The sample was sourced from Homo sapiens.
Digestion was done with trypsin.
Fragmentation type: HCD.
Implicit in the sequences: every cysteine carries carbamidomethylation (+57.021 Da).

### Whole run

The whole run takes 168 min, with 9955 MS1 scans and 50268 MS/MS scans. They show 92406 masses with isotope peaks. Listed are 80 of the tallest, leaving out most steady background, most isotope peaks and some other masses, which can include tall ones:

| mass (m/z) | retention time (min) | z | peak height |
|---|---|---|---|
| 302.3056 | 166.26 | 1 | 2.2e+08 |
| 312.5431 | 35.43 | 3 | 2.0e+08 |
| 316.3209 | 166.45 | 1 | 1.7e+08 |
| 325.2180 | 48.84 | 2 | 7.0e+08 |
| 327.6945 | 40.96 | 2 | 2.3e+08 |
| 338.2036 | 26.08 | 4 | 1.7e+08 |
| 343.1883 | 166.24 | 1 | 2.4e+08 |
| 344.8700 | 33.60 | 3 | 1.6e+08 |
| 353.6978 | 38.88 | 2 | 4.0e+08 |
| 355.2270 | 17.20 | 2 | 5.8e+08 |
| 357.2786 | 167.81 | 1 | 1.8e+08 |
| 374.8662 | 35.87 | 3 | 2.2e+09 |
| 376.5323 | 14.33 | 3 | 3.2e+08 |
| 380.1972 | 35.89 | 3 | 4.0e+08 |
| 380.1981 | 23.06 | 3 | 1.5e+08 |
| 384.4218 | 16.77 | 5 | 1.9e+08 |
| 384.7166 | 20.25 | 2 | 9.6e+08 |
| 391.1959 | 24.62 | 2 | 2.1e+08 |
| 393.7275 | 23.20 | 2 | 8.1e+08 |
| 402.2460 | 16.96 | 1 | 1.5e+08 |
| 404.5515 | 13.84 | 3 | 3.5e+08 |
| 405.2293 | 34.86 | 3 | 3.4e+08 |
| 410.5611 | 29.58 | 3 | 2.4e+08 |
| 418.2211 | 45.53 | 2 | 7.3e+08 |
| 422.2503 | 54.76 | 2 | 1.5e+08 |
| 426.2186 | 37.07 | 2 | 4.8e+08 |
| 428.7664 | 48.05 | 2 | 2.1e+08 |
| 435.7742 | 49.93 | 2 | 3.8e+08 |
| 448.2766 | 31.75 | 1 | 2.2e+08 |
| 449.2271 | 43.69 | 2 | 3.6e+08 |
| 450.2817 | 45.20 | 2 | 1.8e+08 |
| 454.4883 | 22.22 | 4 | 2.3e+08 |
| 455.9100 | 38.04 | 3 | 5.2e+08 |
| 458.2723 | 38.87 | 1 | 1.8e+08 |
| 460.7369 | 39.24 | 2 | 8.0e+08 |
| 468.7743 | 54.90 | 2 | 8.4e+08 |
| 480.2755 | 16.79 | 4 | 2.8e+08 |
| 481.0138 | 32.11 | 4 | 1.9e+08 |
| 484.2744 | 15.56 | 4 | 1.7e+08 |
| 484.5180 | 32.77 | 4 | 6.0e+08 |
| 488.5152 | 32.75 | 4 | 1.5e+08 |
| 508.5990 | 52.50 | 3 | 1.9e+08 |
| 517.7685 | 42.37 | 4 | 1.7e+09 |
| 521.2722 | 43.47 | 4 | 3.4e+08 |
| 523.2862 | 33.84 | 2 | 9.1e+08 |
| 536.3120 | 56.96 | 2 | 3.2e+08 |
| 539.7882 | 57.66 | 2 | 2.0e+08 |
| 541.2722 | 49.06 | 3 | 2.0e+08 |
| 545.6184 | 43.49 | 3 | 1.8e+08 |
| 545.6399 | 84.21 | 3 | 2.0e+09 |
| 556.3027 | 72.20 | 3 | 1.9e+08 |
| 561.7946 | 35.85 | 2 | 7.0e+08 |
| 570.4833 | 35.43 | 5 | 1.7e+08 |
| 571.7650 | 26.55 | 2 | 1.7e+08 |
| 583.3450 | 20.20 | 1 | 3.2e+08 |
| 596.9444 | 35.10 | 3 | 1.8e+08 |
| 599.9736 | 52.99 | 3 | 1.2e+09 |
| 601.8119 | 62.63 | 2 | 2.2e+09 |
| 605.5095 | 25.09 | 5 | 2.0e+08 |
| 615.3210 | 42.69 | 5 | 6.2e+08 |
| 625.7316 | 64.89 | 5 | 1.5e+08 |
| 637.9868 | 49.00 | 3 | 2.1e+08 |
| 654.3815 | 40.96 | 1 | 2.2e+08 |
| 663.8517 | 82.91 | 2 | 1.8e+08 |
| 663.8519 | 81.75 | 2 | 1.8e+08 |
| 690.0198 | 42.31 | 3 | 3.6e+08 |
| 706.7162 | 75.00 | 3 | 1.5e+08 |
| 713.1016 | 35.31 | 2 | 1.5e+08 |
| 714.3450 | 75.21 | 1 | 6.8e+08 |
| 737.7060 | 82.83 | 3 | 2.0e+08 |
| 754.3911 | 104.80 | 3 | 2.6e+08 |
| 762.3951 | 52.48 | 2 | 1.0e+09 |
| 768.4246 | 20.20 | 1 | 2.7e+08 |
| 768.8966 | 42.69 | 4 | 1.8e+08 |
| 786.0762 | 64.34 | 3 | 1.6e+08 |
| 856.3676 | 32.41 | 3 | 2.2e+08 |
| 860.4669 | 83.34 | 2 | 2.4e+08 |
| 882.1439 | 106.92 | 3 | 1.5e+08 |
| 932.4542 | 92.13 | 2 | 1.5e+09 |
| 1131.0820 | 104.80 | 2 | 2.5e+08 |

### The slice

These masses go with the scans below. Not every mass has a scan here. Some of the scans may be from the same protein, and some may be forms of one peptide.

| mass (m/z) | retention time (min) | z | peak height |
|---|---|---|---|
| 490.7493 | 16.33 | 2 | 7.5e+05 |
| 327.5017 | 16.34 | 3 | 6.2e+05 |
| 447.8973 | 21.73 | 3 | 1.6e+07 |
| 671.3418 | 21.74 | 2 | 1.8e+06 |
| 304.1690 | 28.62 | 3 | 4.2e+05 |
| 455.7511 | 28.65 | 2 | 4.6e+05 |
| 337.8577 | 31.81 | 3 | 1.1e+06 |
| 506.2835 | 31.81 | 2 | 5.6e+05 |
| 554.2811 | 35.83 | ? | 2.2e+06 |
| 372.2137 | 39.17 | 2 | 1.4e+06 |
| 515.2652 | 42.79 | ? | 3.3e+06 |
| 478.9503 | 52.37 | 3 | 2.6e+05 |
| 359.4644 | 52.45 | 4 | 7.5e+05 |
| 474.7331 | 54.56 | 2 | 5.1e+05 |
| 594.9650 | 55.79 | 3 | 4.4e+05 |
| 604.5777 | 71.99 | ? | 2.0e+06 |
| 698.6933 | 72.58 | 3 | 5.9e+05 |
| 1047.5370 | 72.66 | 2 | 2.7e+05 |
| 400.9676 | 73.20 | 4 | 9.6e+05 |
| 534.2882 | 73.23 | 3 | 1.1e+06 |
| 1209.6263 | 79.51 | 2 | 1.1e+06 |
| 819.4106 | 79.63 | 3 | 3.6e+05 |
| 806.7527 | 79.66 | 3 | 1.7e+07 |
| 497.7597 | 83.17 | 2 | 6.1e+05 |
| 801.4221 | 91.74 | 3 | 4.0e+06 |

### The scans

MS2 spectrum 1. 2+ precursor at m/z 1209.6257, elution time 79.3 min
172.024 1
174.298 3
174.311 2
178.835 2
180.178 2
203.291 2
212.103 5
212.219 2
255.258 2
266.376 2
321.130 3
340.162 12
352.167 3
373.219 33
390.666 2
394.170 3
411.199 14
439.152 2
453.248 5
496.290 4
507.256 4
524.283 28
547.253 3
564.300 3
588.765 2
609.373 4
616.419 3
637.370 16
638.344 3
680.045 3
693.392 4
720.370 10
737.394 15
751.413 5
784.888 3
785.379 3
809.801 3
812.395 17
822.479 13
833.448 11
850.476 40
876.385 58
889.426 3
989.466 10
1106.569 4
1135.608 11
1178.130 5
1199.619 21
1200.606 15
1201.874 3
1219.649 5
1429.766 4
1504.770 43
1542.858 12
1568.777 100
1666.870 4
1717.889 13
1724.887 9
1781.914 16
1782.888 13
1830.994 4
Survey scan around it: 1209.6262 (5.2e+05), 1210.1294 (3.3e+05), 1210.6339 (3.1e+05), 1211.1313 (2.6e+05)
Top candidate: IPNQALGGVPGSQPLLPSGM(ox)DPTR (90%)
Protein: Single-stranded DNA-binding protein 2 (SSBP2, P81877)
Annotation: internal PN (212.10); internal PNQ (340.16); y(3) (373.22); internal PNQA (411.20); b(4) (453.25); a(5) (496.29); b(5)-NH3 (507.26); b(5) (524.28); a(6) (609.37); b(6) (637.37); b(8) (751.41); y(15)++ (784.89); y(8)-CH4SO (812.40); a(9) (822.48); b(9)-NH3 (833.45); b(9) (850.48); y(8) (876.39); y(9) (989.47); y(11)-CH4SO (1135.61); y(11) (1199.62); precursor-H2O++ (1200.61); b(13) (1219.65); b(15) (1429.77); y(15)-CH4SO (1504.77); b(16) (1542.86); y(15) (1568.78); y(18)-CH4SO (1717.89); y(17) (1724.89); y(18) (1781.91)

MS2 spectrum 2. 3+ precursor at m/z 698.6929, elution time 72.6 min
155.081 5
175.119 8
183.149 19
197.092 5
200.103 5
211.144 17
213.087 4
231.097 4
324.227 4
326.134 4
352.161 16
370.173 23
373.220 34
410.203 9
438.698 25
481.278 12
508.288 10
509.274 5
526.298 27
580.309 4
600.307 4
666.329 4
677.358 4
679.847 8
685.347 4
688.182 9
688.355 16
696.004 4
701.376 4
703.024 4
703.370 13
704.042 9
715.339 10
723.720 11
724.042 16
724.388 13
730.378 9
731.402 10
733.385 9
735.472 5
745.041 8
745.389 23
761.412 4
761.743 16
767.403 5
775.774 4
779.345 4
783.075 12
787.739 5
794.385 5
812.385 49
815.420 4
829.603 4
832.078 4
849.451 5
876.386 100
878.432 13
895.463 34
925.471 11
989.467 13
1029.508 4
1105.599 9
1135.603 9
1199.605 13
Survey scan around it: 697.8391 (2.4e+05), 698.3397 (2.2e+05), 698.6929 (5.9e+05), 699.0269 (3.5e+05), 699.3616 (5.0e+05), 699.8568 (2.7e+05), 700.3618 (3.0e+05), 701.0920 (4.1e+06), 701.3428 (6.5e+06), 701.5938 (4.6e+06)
Relative to scan 1, the neutral mass is about 324.18 Da lighter. Shared peaks include scan 1's y(3), y(8), y(9) and y(11). Moved by the same mass: scan 1's b(5) to 200.10 (b(2) here), b(9) to 526.30 (b(6) here), b(13) to 895.46 (b(10) here), b(15) to 1105.60 (b(12) here).
Top candidate: QALGGVPGSQPLLPSGM(ox)DPTR (90%)
Protein: Single-stranded DNA-binding protein 2 (SSBP2, P81877)
Annotation: internal PG (155.08); y(1) (175.12); internal PL-CO (183.15); b(2) (200.10); internal PL (211.14); internal DP (213.09); internal PLL (324.23); internal PGSQ (370.17); y(3) (373.22); b(5)-NH3 (410.20); y(8)++ (438.70); b(6)-H2O (508.29); b(6)-NH3 (509.27); b(6) (526.30); internal PGSQPL (580.31); y(11)++ (600.31); precursor-CH4SO+++ (677.36); y(7)-CH4SO (715.34); b(9) (767.40); y(8)-CH4SO (812.39); y(8) (876.39); b(10)-NH3 (878.43); b(10) (895.46); y(9)-CH4SO (925.47); y(9) (989.47); b(12) (1105.60); y(11)-CH4SO (1135.60); y(11) (1199.61)

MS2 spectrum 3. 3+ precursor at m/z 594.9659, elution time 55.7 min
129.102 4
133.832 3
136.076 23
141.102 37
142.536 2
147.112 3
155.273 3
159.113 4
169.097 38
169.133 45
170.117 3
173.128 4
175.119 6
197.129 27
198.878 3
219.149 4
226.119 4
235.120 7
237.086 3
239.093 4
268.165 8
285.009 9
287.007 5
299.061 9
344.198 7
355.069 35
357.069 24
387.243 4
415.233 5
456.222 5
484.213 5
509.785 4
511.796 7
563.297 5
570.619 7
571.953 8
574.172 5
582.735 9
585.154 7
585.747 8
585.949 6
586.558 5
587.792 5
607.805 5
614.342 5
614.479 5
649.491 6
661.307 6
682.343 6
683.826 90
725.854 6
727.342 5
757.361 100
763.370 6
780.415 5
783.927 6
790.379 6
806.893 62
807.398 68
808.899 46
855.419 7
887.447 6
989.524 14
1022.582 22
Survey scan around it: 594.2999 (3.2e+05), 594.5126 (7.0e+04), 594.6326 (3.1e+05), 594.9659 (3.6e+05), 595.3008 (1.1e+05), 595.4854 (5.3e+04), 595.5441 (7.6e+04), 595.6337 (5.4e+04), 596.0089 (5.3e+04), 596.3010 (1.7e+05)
Top candidate: no confident match

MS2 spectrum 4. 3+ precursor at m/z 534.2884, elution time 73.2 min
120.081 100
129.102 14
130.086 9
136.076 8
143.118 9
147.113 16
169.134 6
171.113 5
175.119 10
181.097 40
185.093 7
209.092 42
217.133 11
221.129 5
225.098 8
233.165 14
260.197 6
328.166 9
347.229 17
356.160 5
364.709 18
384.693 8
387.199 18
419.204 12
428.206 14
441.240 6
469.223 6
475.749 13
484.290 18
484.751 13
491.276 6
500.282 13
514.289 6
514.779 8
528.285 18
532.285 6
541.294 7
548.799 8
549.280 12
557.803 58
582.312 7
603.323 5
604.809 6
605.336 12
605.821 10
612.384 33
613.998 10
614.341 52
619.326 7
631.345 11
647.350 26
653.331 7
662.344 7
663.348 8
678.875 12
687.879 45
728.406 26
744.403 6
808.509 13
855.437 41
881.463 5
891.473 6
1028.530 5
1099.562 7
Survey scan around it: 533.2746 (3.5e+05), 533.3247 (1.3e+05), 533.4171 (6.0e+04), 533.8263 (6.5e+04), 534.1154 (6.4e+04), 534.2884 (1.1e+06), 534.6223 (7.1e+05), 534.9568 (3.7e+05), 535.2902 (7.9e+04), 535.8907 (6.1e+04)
Top candidate: EPFLSR(me2)DPFHSLK (85%)
Protein: Regulation of nuclear pre-mRNA domain-containing protein 2 (RPRD2, Q5VT52)
Annotation: imm F (120.08); y(1)-H2O (129.10); y(1)-NH3 (130.09); y(1) (147.11); b(2)-H2O (209.09); internal HS (225.10); y(2) (260.20); y(3) (347.23); b(3)-H2O (356.16); y(6)++ (364.71); internal SR(me2)D (387.20); internal PFHS (469.22); y(4) (484.29); y(12)+++ (491.28); internal LSR(me2)D (500.28); y(8)++ (514.29); precursor-H2O+++ (528.29); y(9)-H2O++ (548.80); y(9)-NH3++ (549.28); y(9)++ (557.80); y(10)-H2O++ (605.34); y(10)-NH3++ (605.82); y(10)++ (614.34); y(5) (631.35); y(11)-H2O++ (678.88); y(11)++ (687.88); y(6) (728.41); internal PFLSR(me2)D (744.40); b(7)-H2O (855.44); b(9)-H2O (1099.56)

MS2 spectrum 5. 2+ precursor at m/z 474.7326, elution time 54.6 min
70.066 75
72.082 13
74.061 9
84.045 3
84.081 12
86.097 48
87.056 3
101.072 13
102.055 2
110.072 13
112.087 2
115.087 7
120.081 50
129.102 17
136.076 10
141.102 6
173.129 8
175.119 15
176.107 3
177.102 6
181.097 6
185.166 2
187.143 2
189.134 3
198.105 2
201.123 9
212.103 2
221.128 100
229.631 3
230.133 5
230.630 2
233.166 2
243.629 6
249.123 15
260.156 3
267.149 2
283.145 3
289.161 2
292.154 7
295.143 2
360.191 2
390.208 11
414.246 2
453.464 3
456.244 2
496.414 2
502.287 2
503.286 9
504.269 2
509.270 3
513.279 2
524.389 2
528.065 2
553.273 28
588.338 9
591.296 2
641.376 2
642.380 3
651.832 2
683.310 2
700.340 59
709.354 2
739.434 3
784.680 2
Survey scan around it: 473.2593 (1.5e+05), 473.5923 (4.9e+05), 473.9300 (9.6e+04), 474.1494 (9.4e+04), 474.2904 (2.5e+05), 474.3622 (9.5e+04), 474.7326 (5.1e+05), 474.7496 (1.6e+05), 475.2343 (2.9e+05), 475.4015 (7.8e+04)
Top candidate: TFFYTNR (99%)
Protein: Serine/threonine-protein kinase SMG1 (SMG1, Q96Q15)
Annotation: a(1) (74.06); imm N (87.06); imm R-NH3 (112.09); imm F (120.08); imm Y (136.08); y(1) (175.12); a(2) (221.13); b(2) (249.12); internal FF-CO (267.15); y(2) (289.16); internal FF (295.14); y(3) (390.21); y(4) (553.27); y(5)-NH3 (683.31); y(5) (700.34)

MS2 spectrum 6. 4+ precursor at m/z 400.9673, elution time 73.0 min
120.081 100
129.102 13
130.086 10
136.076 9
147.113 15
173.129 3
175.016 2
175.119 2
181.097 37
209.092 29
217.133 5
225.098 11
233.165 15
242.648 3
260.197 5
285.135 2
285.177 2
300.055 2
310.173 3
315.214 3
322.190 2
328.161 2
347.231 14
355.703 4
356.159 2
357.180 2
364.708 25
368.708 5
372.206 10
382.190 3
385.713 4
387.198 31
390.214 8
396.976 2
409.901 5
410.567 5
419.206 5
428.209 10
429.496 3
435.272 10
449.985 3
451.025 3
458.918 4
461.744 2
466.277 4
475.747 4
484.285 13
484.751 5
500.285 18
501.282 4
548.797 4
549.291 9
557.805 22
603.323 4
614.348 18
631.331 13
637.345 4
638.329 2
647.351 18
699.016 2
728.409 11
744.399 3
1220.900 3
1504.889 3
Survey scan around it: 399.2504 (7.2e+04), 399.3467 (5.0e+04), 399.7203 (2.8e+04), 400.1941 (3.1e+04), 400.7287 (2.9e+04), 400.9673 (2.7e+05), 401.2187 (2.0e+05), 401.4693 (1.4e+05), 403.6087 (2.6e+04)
Same neutral mass as scan 4, at another charge and at about the same time. The peaks in common include scan 4's y(1), y(2), y(3), y(4), y(6), y(6)++, y(9)++ and y(10)++.
Top candidate: EPFLSR(me2)DPFHSLK (85%)
Protein: Regulation of nuclear pre-mRNA domain-containing protein 2 (RPRD2, Q5VT52)
Annotation: imm F (120.08); y(1)-H2O (129.10); y(1)-NH3 (130.09); y(1) (147.11); b(2)-H2O (209.09); internal HS (225.10); y(4)++ (242.65); y(2) (260.20); internal FH (285.14); y(3) (347.23); y(6)-H2O++ (355.70); b(3)-H2O (356.16); y(6)++ (364.71); y(12)++++ (368.71); y(9)+++ (372.21); internal PFH (382.19); internal SR(me2)D (387.20); y(10)+++ (409.90); y(11)+++ (458.92); y(4)-H2O (466.28); y(4) (484.29); internal LSR(me2)D (500.29); y(9)-H2O++ (548.80); y(9)-NH3++ (549.29); y(9)++ (557.81); y(10)++ (614.35); y(6) (728.41)

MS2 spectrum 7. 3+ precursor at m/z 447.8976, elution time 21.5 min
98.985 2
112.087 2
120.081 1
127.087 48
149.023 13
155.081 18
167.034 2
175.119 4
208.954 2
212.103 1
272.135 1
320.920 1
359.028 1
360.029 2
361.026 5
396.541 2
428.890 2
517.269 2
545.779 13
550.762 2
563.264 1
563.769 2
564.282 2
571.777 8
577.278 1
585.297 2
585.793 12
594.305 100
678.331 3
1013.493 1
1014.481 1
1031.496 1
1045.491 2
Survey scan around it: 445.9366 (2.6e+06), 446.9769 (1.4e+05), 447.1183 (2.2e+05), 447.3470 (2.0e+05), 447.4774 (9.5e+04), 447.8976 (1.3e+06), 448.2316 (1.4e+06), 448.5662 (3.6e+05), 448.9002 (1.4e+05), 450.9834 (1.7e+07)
Top candidate: GPPGGNR(me2)GGFQNR (85%)
Protein: Heterogeneous nuclear ribonucleoprotein U-like protein 1 (HNRNPUL1, Q9BUJ2)
Annotation: imm R-NH3 (112.09); imm F (120.08); a(2) (127.09); b(2) (155.08); y(1) (175.12); internal PGG (212.10); y(2)-NH3 (272.14); y(11)+++ (396.54); y(12)+++ (428.89); y(9)++ (517.27); y(10)++ (545.78); y(11)-NH3++ (585.79); y(11)++ (594.31); y(6) (678.33)

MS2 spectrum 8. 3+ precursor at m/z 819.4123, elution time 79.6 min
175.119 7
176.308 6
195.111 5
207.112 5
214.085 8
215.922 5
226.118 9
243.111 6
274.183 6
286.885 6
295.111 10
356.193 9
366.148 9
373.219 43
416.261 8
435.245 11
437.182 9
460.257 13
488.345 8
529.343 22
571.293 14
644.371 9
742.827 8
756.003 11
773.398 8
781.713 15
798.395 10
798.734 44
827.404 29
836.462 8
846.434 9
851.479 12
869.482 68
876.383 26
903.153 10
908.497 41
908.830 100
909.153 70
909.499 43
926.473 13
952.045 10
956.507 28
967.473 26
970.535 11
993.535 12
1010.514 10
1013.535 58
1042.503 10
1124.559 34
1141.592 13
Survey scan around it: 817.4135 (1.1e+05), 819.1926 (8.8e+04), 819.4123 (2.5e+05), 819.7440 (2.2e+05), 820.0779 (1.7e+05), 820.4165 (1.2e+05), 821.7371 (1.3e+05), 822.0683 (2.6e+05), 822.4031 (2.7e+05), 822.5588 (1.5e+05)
Top candidate: NPYPVQQVNQFQGSPQDIAAVR (99%)
Protein: Mastermind-like protein 3 (MAML3, Q96JK9)
Annotation: y(1) (175.12); y(2) (274.18); internal VQQ (356.19); y(4) (416.26); y(8)++ (435.25); y(5) (529.34); y(6) (644.37); b(7) (827.40); y(8)-H2O (851.48); y(8) (869.48); b(8) (926.47); y(9) (956.51); y(10) (1013.54); y(11)-NH3 (1124.56); y(11) (1141.59)

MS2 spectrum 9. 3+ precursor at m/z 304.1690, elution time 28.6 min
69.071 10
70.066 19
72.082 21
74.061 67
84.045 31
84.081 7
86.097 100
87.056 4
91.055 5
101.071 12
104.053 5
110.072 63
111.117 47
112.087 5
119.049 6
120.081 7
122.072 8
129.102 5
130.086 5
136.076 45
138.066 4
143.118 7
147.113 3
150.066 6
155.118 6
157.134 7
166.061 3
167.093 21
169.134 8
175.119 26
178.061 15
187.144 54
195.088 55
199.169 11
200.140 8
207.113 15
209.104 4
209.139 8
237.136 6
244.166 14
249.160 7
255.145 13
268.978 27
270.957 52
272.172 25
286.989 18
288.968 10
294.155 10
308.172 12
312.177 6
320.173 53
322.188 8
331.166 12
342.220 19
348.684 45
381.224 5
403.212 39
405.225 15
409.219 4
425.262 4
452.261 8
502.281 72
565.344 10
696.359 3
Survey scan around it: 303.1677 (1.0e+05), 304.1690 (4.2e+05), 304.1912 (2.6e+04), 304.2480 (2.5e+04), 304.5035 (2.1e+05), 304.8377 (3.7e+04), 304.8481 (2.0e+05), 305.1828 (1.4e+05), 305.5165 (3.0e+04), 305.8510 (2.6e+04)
Top candidate: TLGHVMPR (99%)
Protein: 5'-3' exoribonuclease 2 (XRN2, Q9H0D6)
Annotation: imm P (70.07); imm V (72.08); a(1) (74.06); imm L/I (86.10); imm M (104.05); imm H (110.07); imm R-NH3 (112.09); internal GH-CO (167.09); y(1) (175.12); a(2) (187.14); internal GH (195.09); internal HV-CO (209.14); internal HV (237.14); a(3) (244.17); y(2)-NH3 (255.15); y(2) (272.17); internal GHV (294.16); internal LGH (308.17); y(6)++ (348.68); a(4) (381.22); y(3) (403.21); y(7)++ (405.23); b(4) (409.22); y(4) (502.28); y(6) (696.36)

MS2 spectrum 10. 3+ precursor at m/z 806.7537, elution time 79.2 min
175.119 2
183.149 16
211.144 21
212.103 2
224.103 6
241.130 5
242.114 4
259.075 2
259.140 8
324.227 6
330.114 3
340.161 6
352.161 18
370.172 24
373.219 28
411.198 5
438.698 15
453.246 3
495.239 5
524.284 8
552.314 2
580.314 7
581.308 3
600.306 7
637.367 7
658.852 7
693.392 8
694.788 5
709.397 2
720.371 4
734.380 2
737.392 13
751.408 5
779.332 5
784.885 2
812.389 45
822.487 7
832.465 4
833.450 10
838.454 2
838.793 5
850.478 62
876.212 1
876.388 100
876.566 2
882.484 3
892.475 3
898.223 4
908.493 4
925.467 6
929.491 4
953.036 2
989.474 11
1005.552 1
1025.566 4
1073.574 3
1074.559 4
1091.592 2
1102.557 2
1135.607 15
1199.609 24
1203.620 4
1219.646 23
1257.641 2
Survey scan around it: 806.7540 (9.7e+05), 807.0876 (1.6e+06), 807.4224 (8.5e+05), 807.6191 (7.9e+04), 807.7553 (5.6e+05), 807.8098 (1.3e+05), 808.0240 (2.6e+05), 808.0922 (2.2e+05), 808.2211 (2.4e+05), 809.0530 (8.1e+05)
Same neutral mass as scan 1, in a different charge state and at about the same time. Shared peaks include scan 1's b(8), b(9), b(13), y(3), y(8), y(9), y(11) and y(15)++.
Top candidate: IPNQALGGVPGSQPLLPSGM(ox)DPTR (98%)
Protein: Single-stranded DNA-binding protein 2 (SSBP2, P81877)
Annotation: y(1) (175.12); a(2) (183.15); b(2) (211.14); internal PN (212.10); internal PGS-H2O (224.10); internal PGS (242.11); y(2)-NH3 (259.14); internal PLL (324.23); internal PNQ (340.16); internal PGSQ (370.17); y(3) (373.22); internal PNQA (411.20); y(8)++ (438.70); b(4) (453.25); y(9)++ (495.24); b(5) (524.28); internal PNQALG (581.31); y(11)++ (600.31); b(6) (637.37); b(8)-NH3 (734.38); b(8) (751.41); y(7) (779.33); y(15)++ (784.89); y(8)-CH4SO (812.39); a(9) (822.49); b(9)-H2O (832.47); b(9)-NH3 (833.45); b(9) (850.48); y(8) (876.39); y(9) (989.47); b(12)-H2O (1073.57); b(12)-NH3 (1074.56); b(12) (1091.59); y(10) (1102.56); y(11)-CH4SO (1135.61); y(11) (1199.61); b(13) (1219.65)

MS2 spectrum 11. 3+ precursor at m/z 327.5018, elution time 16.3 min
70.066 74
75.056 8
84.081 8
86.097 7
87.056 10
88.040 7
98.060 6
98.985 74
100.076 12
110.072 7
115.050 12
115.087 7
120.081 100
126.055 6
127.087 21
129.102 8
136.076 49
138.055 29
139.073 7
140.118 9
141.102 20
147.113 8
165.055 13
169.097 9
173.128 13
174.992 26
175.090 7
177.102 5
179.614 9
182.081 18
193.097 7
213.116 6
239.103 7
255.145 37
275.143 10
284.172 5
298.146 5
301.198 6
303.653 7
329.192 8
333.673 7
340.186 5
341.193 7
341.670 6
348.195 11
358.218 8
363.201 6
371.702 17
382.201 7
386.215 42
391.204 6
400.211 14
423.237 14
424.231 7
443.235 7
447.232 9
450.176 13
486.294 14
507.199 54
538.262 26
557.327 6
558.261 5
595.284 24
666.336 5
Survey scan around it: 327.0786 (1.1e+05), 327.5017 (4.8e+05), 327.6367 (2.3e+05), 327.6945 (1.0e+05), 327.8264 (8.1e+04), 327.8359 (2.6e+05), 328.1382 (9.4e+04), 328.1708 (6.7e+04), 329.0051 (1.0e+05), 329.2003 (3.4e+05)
Top candidate: SR(me2)GGYGGDR(me2) (90%)
Protein: TATA-binding protein-associated factor 2N (TAF15, Q92804)
Annotation: imm D (88.04); imm Y (136.08); b(2)-NH3 (255.15); b(5)++ (275.14); y(5)++ (298.15); a(3) (301.20); b(6)++ (303.65); b(3) (329.19); a(4) (358.22); b(4) (386.22); y(8)++ (447.23); y(5) (595.28)

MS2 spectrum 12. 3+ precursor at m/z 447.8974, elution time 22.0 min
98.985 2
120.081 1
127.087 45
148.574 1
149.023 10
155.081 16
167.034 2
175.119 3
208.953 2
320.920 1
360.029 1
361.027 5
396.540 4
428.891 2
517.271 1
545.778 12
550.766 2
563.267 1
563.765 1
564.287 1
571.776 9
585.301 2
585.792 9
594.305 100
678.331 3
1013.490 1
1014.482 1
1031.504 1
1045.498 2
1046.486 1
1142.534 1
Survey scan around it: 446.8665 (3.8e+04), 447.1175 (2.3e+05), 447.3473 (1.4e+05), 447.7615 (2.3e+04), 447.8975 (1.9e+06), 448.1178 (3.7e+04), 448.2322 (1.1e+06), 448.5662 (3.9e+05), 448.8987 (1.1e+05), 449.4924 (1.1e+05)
The same precursor as scan 7. Shared peaks include that scan's b(2), y(1), y(6), y(9)++, y(10)++, y(11)++, y(11)+++ and y(12)+++.
Top candidate: GPPGGNR(me2)GGFQNR (85%)
Protein: Heterogeneous nuclear ribonucleoprotein U-like protein 1 (HNRNPUL1, Q9BUJ2)
Annotation: imm F (120.08); a(2) (127.09); b(2) (155.08); y(1) (175.12); y(11)+++ (396.54); y(12)+++ (428.89); y(9)++ (517.27); y(10)++ (545.78); y(4) (564.29); y(11)-NH3++ (585.79); y(11)++ (594.31); y(6) (678.33)

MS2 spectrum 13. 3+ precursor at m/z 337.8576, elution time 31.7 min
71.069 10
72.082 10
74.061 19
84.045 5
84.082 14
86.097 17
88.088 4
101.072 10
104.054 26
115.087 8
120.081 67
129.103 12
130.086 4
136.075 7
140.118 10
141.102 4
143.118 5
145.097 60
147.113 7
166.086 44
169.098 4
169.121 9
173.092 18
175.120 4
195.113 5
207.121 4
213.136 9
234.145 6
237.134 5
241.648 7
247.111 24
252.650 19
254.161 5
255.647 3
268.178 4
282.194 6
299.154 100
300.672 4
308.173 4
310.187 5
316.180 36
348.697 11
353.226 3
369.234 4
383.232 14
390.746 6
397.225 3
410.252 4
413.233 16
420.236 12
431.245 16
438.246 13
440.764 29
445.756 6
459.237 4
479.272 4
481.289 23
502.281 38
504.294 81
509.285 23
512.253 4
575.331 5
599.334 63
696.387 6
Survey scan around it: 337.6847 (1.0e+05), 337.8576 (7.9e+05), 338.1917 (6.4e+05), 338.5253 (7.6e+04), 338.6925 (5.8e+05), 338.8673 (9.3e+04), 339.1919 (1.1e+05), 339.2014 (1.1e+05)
Top candidate: MR(me2)PPAFHK (90%)
Protein: Isoform 5 of DIS3-like exonuclease 2 (DIS3L2, Q8IYB7-5)
Annotation: y(1)++ (74.06); imm K-NH3 (84.08); imm M (104.05); imm F (120.08); y(1)-H2O (129.10); y(1)-NH3 (130.09); internal PA-CO (141.10); y(1) (147.11); internal PA (169.10); internal PP (195.11); b(3)++ (207.12); b(4)++ (255.65); internal R(me2)P (282.19); b(2)-NH3 (299.15); b(2) (316.18); y(6)++ (348.70); b(3) (413.23); y(3) (431.25); y(7)++ (440.76); y(4) (502.28); y(5) (599.33); y(6) (696.39)

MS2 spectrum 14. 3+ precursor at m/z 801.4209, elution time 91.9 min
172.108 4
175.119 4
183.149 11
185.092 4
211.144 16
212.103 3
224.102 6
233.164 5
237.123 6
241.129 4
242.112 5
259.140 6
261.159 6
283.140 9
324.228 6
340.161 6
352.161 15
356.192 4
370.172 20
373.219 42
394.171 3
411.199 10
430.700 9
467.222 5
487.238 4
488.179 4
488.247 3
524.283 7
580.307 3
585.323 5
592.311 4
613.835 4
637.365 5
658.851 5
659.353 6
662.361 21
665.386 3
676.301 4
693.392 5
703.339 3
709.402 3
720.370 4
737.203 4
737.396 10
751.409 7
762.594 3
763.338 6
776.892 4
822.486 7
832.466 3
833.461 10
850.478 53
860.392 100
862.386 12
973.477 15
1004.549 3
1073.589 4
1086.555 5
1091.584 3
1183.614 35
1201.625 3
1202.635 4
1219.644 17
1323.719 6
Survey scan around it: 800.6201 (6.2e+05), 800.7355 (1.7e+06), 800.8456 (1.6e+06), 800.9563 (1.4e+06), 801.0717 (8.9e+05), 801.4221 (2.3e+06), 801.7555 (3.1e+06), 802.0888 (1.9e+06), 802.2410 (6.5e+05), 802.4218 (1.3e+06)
Against scan 1, this peptide measures about 16.00 Da lighter. Shared peaks include that scan's b(5), b(6), b(8), b(9), b(13) and y(3). Moved by the same mass, divided by the ion's charge: scan 1's y(8) to 860.39, y(9) to 973.48, y(11) to 1183.61, y(15)++ to 776.89.
Top candidate: IPNQALGGVPGSQPLLPSGMDPTR (98%)
Protein: Single-stranded DNA-binding protein 2 (SSBP2, P81877)
Annotation: y(1) (175.12); a(2) (183.15); internal PS (185.09); b(2) (211.14); internal PN (212.10); internal PGS-H2O (224.10); internal PGS (242.11); y(2)-NH3 (259.14); internal PLL (324.23); internal PNQ (340.16); y(3)-NH3 (356.19); internal PGSQ (370.17); y(3) (373.22); internal PNQA (411.20); y(8)++ (430.70); internal PGSQP (467.22); y(9)++ (487.24); internal PSGMD (488.18); y(4) (488.25); b(5) (524.28); internal PGSQPL (580.31); y(11)++ (592.31); b(6) (637.37); b(8) (751.41); y(7) (763.34); y(15)++ (776.89); a(9) (822.49); b(9)-H2O (832.47); b(9) (850.48); y(8) (860.39); y(9) (973.48); b(11) (1004.55); y(10) (1086.56); b(12) (1091.58); y(11) (1183.61); b(13)-H2O (1201.63); b(13)-H2O isotope (1202.64); b(13) (1219.64)

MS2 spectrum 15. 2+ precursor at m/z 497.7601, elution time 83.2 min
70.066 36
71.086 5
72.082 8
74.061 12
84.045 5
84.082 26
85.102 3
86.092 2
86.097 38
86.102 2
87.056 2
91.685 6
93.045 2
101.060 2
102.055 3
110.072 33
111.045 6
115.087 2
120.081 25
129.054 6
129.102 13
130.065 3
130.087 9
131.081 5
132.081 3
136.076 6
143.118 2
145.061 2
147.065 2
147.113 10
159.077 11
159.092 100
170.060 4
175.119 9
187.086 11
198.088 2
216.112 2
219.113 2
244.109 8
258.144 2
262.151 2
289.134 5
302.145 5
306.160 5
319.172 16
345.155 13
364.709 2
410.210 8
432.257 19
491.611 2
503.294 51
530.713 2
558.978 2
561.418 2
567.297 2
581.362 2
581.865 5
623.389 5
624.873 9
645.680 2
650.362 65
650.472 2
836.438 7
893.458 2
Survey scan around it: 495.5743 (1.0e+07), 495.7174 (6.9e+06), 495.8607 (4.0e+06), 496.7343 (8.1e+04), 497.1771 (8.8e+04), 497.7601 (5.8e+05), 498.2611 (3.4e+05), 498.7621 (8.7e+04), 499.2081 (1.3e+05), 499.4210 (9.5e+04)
Top candidate: TGWFALGSR (99%)
Protein: Phosphatidylinositol 4-phosphate 3-kinase C2 domain-containing subunit beta (PIK3C2B, O00750)
Annotation: a(1) (74.06); imm L/I (86.10); imm F (120.08); a(2) (131.08); internal GS (145.06); b(2) (159.08); imm W (159.09); y(1) (175.12); internal GW-CO (216.11); internal FA (219.11); internal GW (244.11); internal LGS (258.14); y(2) (262.15); y(3)-NH3 (302.15); y(3) (319.17); b(3) (345.16); y(7)-NH3++ (410.21); y(4) (432.26); y(5) (503.29); y(6) (650.36); y(7) (836.44); y(8) (893.46)

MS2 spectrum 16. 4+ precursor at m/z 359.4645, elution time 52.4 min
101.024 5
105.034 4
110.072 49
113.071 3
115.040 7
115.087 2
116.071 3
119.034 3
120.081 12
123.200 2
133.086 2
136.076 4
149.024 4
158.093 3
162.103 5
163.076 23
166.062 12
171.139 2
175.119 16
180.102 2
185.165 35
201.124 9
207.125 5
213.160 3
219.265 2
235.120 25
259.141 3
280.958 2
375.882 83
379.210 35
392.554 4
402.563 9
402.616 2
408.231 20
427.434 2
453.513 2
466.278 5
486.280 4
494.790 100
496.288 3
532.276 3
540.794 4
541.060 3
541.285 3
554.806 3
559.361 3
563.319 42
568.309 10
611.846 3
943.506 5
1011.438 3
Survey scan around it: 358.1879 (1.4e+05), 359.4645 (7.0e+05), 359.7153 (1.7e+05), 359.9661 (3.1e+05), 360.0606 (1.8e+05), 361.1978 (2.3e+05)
Top candidate: VLPHGMGR(me2)GLLTR (85%)
Protein: FAD-dependent oxidoreductase domain-containing protein 1 (FOXRED1, Q96CU9)
Annotation: imm H (110.07); y(1)-NH3 (158.09); y(1) (175.12); a(2) (185.17); internal PH-CO (207.13); b(2) (213.16); internal PH (235.12); y(2)-NH3 (259.14); y(10)+++ (375.88); y(11)+++ (408.23); y(8)++ (466.28); b(5)-H2O (486.28); y(9)++ (494.79); y(10)-NH3++ (554.81); y(5) (559.36); y(10)++ (563.32); y(11)++ (611.85)

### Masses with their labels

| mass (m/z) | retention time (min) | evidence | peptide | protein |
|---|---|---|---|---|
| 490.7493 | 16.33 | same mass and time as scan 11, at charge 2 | SR(me2)GGYGGDR(me2) | TAF15 |
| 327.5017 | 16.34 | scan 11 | SR(me2)GGYGGDR(me2) | TAF15 |
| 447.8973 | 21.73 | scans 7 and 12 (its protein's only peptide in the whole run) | GPPGGNR(me2)GGFQNR | HNRNPUL1 (rests on one peptide) |
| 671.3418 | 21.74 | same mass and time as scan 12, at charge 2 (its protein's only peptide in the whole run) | GPPGGNR(me2)GGFQNR | HNRNPUL1 (rests on one peptide) |
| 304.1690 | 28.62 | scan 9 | TLGHVMPR | XRN2 |
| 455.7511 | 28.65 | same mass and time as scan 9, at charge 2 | TLGHVMPR | XRN2 |
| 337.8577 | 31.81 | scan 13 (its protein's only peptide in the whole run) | MR(me2)PPAFHK | DIS3L2 (rests on one peptide) |
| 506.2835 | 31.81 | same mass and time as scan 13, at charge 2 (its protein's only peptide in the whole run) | MR(me2)PPAFHK | DIS3L2 (rests on one peptide) |
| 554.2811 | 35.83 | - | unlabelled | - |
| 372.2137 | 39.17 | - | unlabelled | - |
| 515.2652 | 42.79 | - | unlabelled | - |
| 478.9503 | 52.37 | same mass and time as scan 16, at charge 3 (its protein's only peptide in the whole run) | VLPHGMGR(me2)GLLTR | FOXRED1 (rests on one peptide) |
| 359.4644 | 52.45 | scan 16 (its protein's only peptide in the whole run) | VLPHGMGR(me2)GLLTR | FOXRED1 (rests on one peptide) |
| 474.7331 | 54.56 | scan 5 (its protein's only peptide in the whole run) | TFFYTNR | SMG1 (rests on one peptide) |
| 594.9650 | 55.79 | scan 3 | unlabelled | - |
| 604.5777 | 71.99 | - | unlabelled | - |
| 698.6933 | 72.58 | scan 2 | QALGGVPGSQPLLPSGM(ox)DPTR | SSBP2 |
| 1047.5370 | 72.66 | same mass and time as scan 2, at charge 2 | QALGGVPGSQPLLPSGM(ox)DPTR | SSBP2 |
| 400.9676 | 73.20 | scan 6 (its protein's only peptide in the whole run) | EPFLSR(me2)DPFHSLK | RPRD2 (rests on one peptide) |
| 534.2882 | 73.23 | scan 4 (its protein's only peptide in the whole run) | EPFLSR(me2)DPFHSLK | RPRD2 (rests on one peptide) |
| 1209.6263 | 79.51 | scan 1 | IPNQALGGVPGSQPLLPSGM(ox)DPTR | SSBP2 |
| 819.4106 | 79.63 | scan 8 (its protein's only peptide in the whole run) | NPYPVQQVNQFQGSPQDIAAVR | MAML3 (rests on one peptide) |
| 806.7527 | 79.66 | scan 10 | IPNQALGGVPGSQPLLPSGM(ox)DPTR | SSBP2 |
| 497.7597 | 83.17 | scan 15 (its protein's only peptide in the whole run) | TGWFALGSR | PIK3C2B (rests on one peptide) |
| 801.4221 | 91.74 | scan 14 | IPNQALGGVPGSQPLLPSGMDPTR | SSBP2 |

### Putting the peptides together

- Scans 1, 2, 10 and 14: 2 peptides of Single-stranded DNA-binding protein 2 (SSBP2, P81877). These scans cover residues 141-164 of its 361 residues.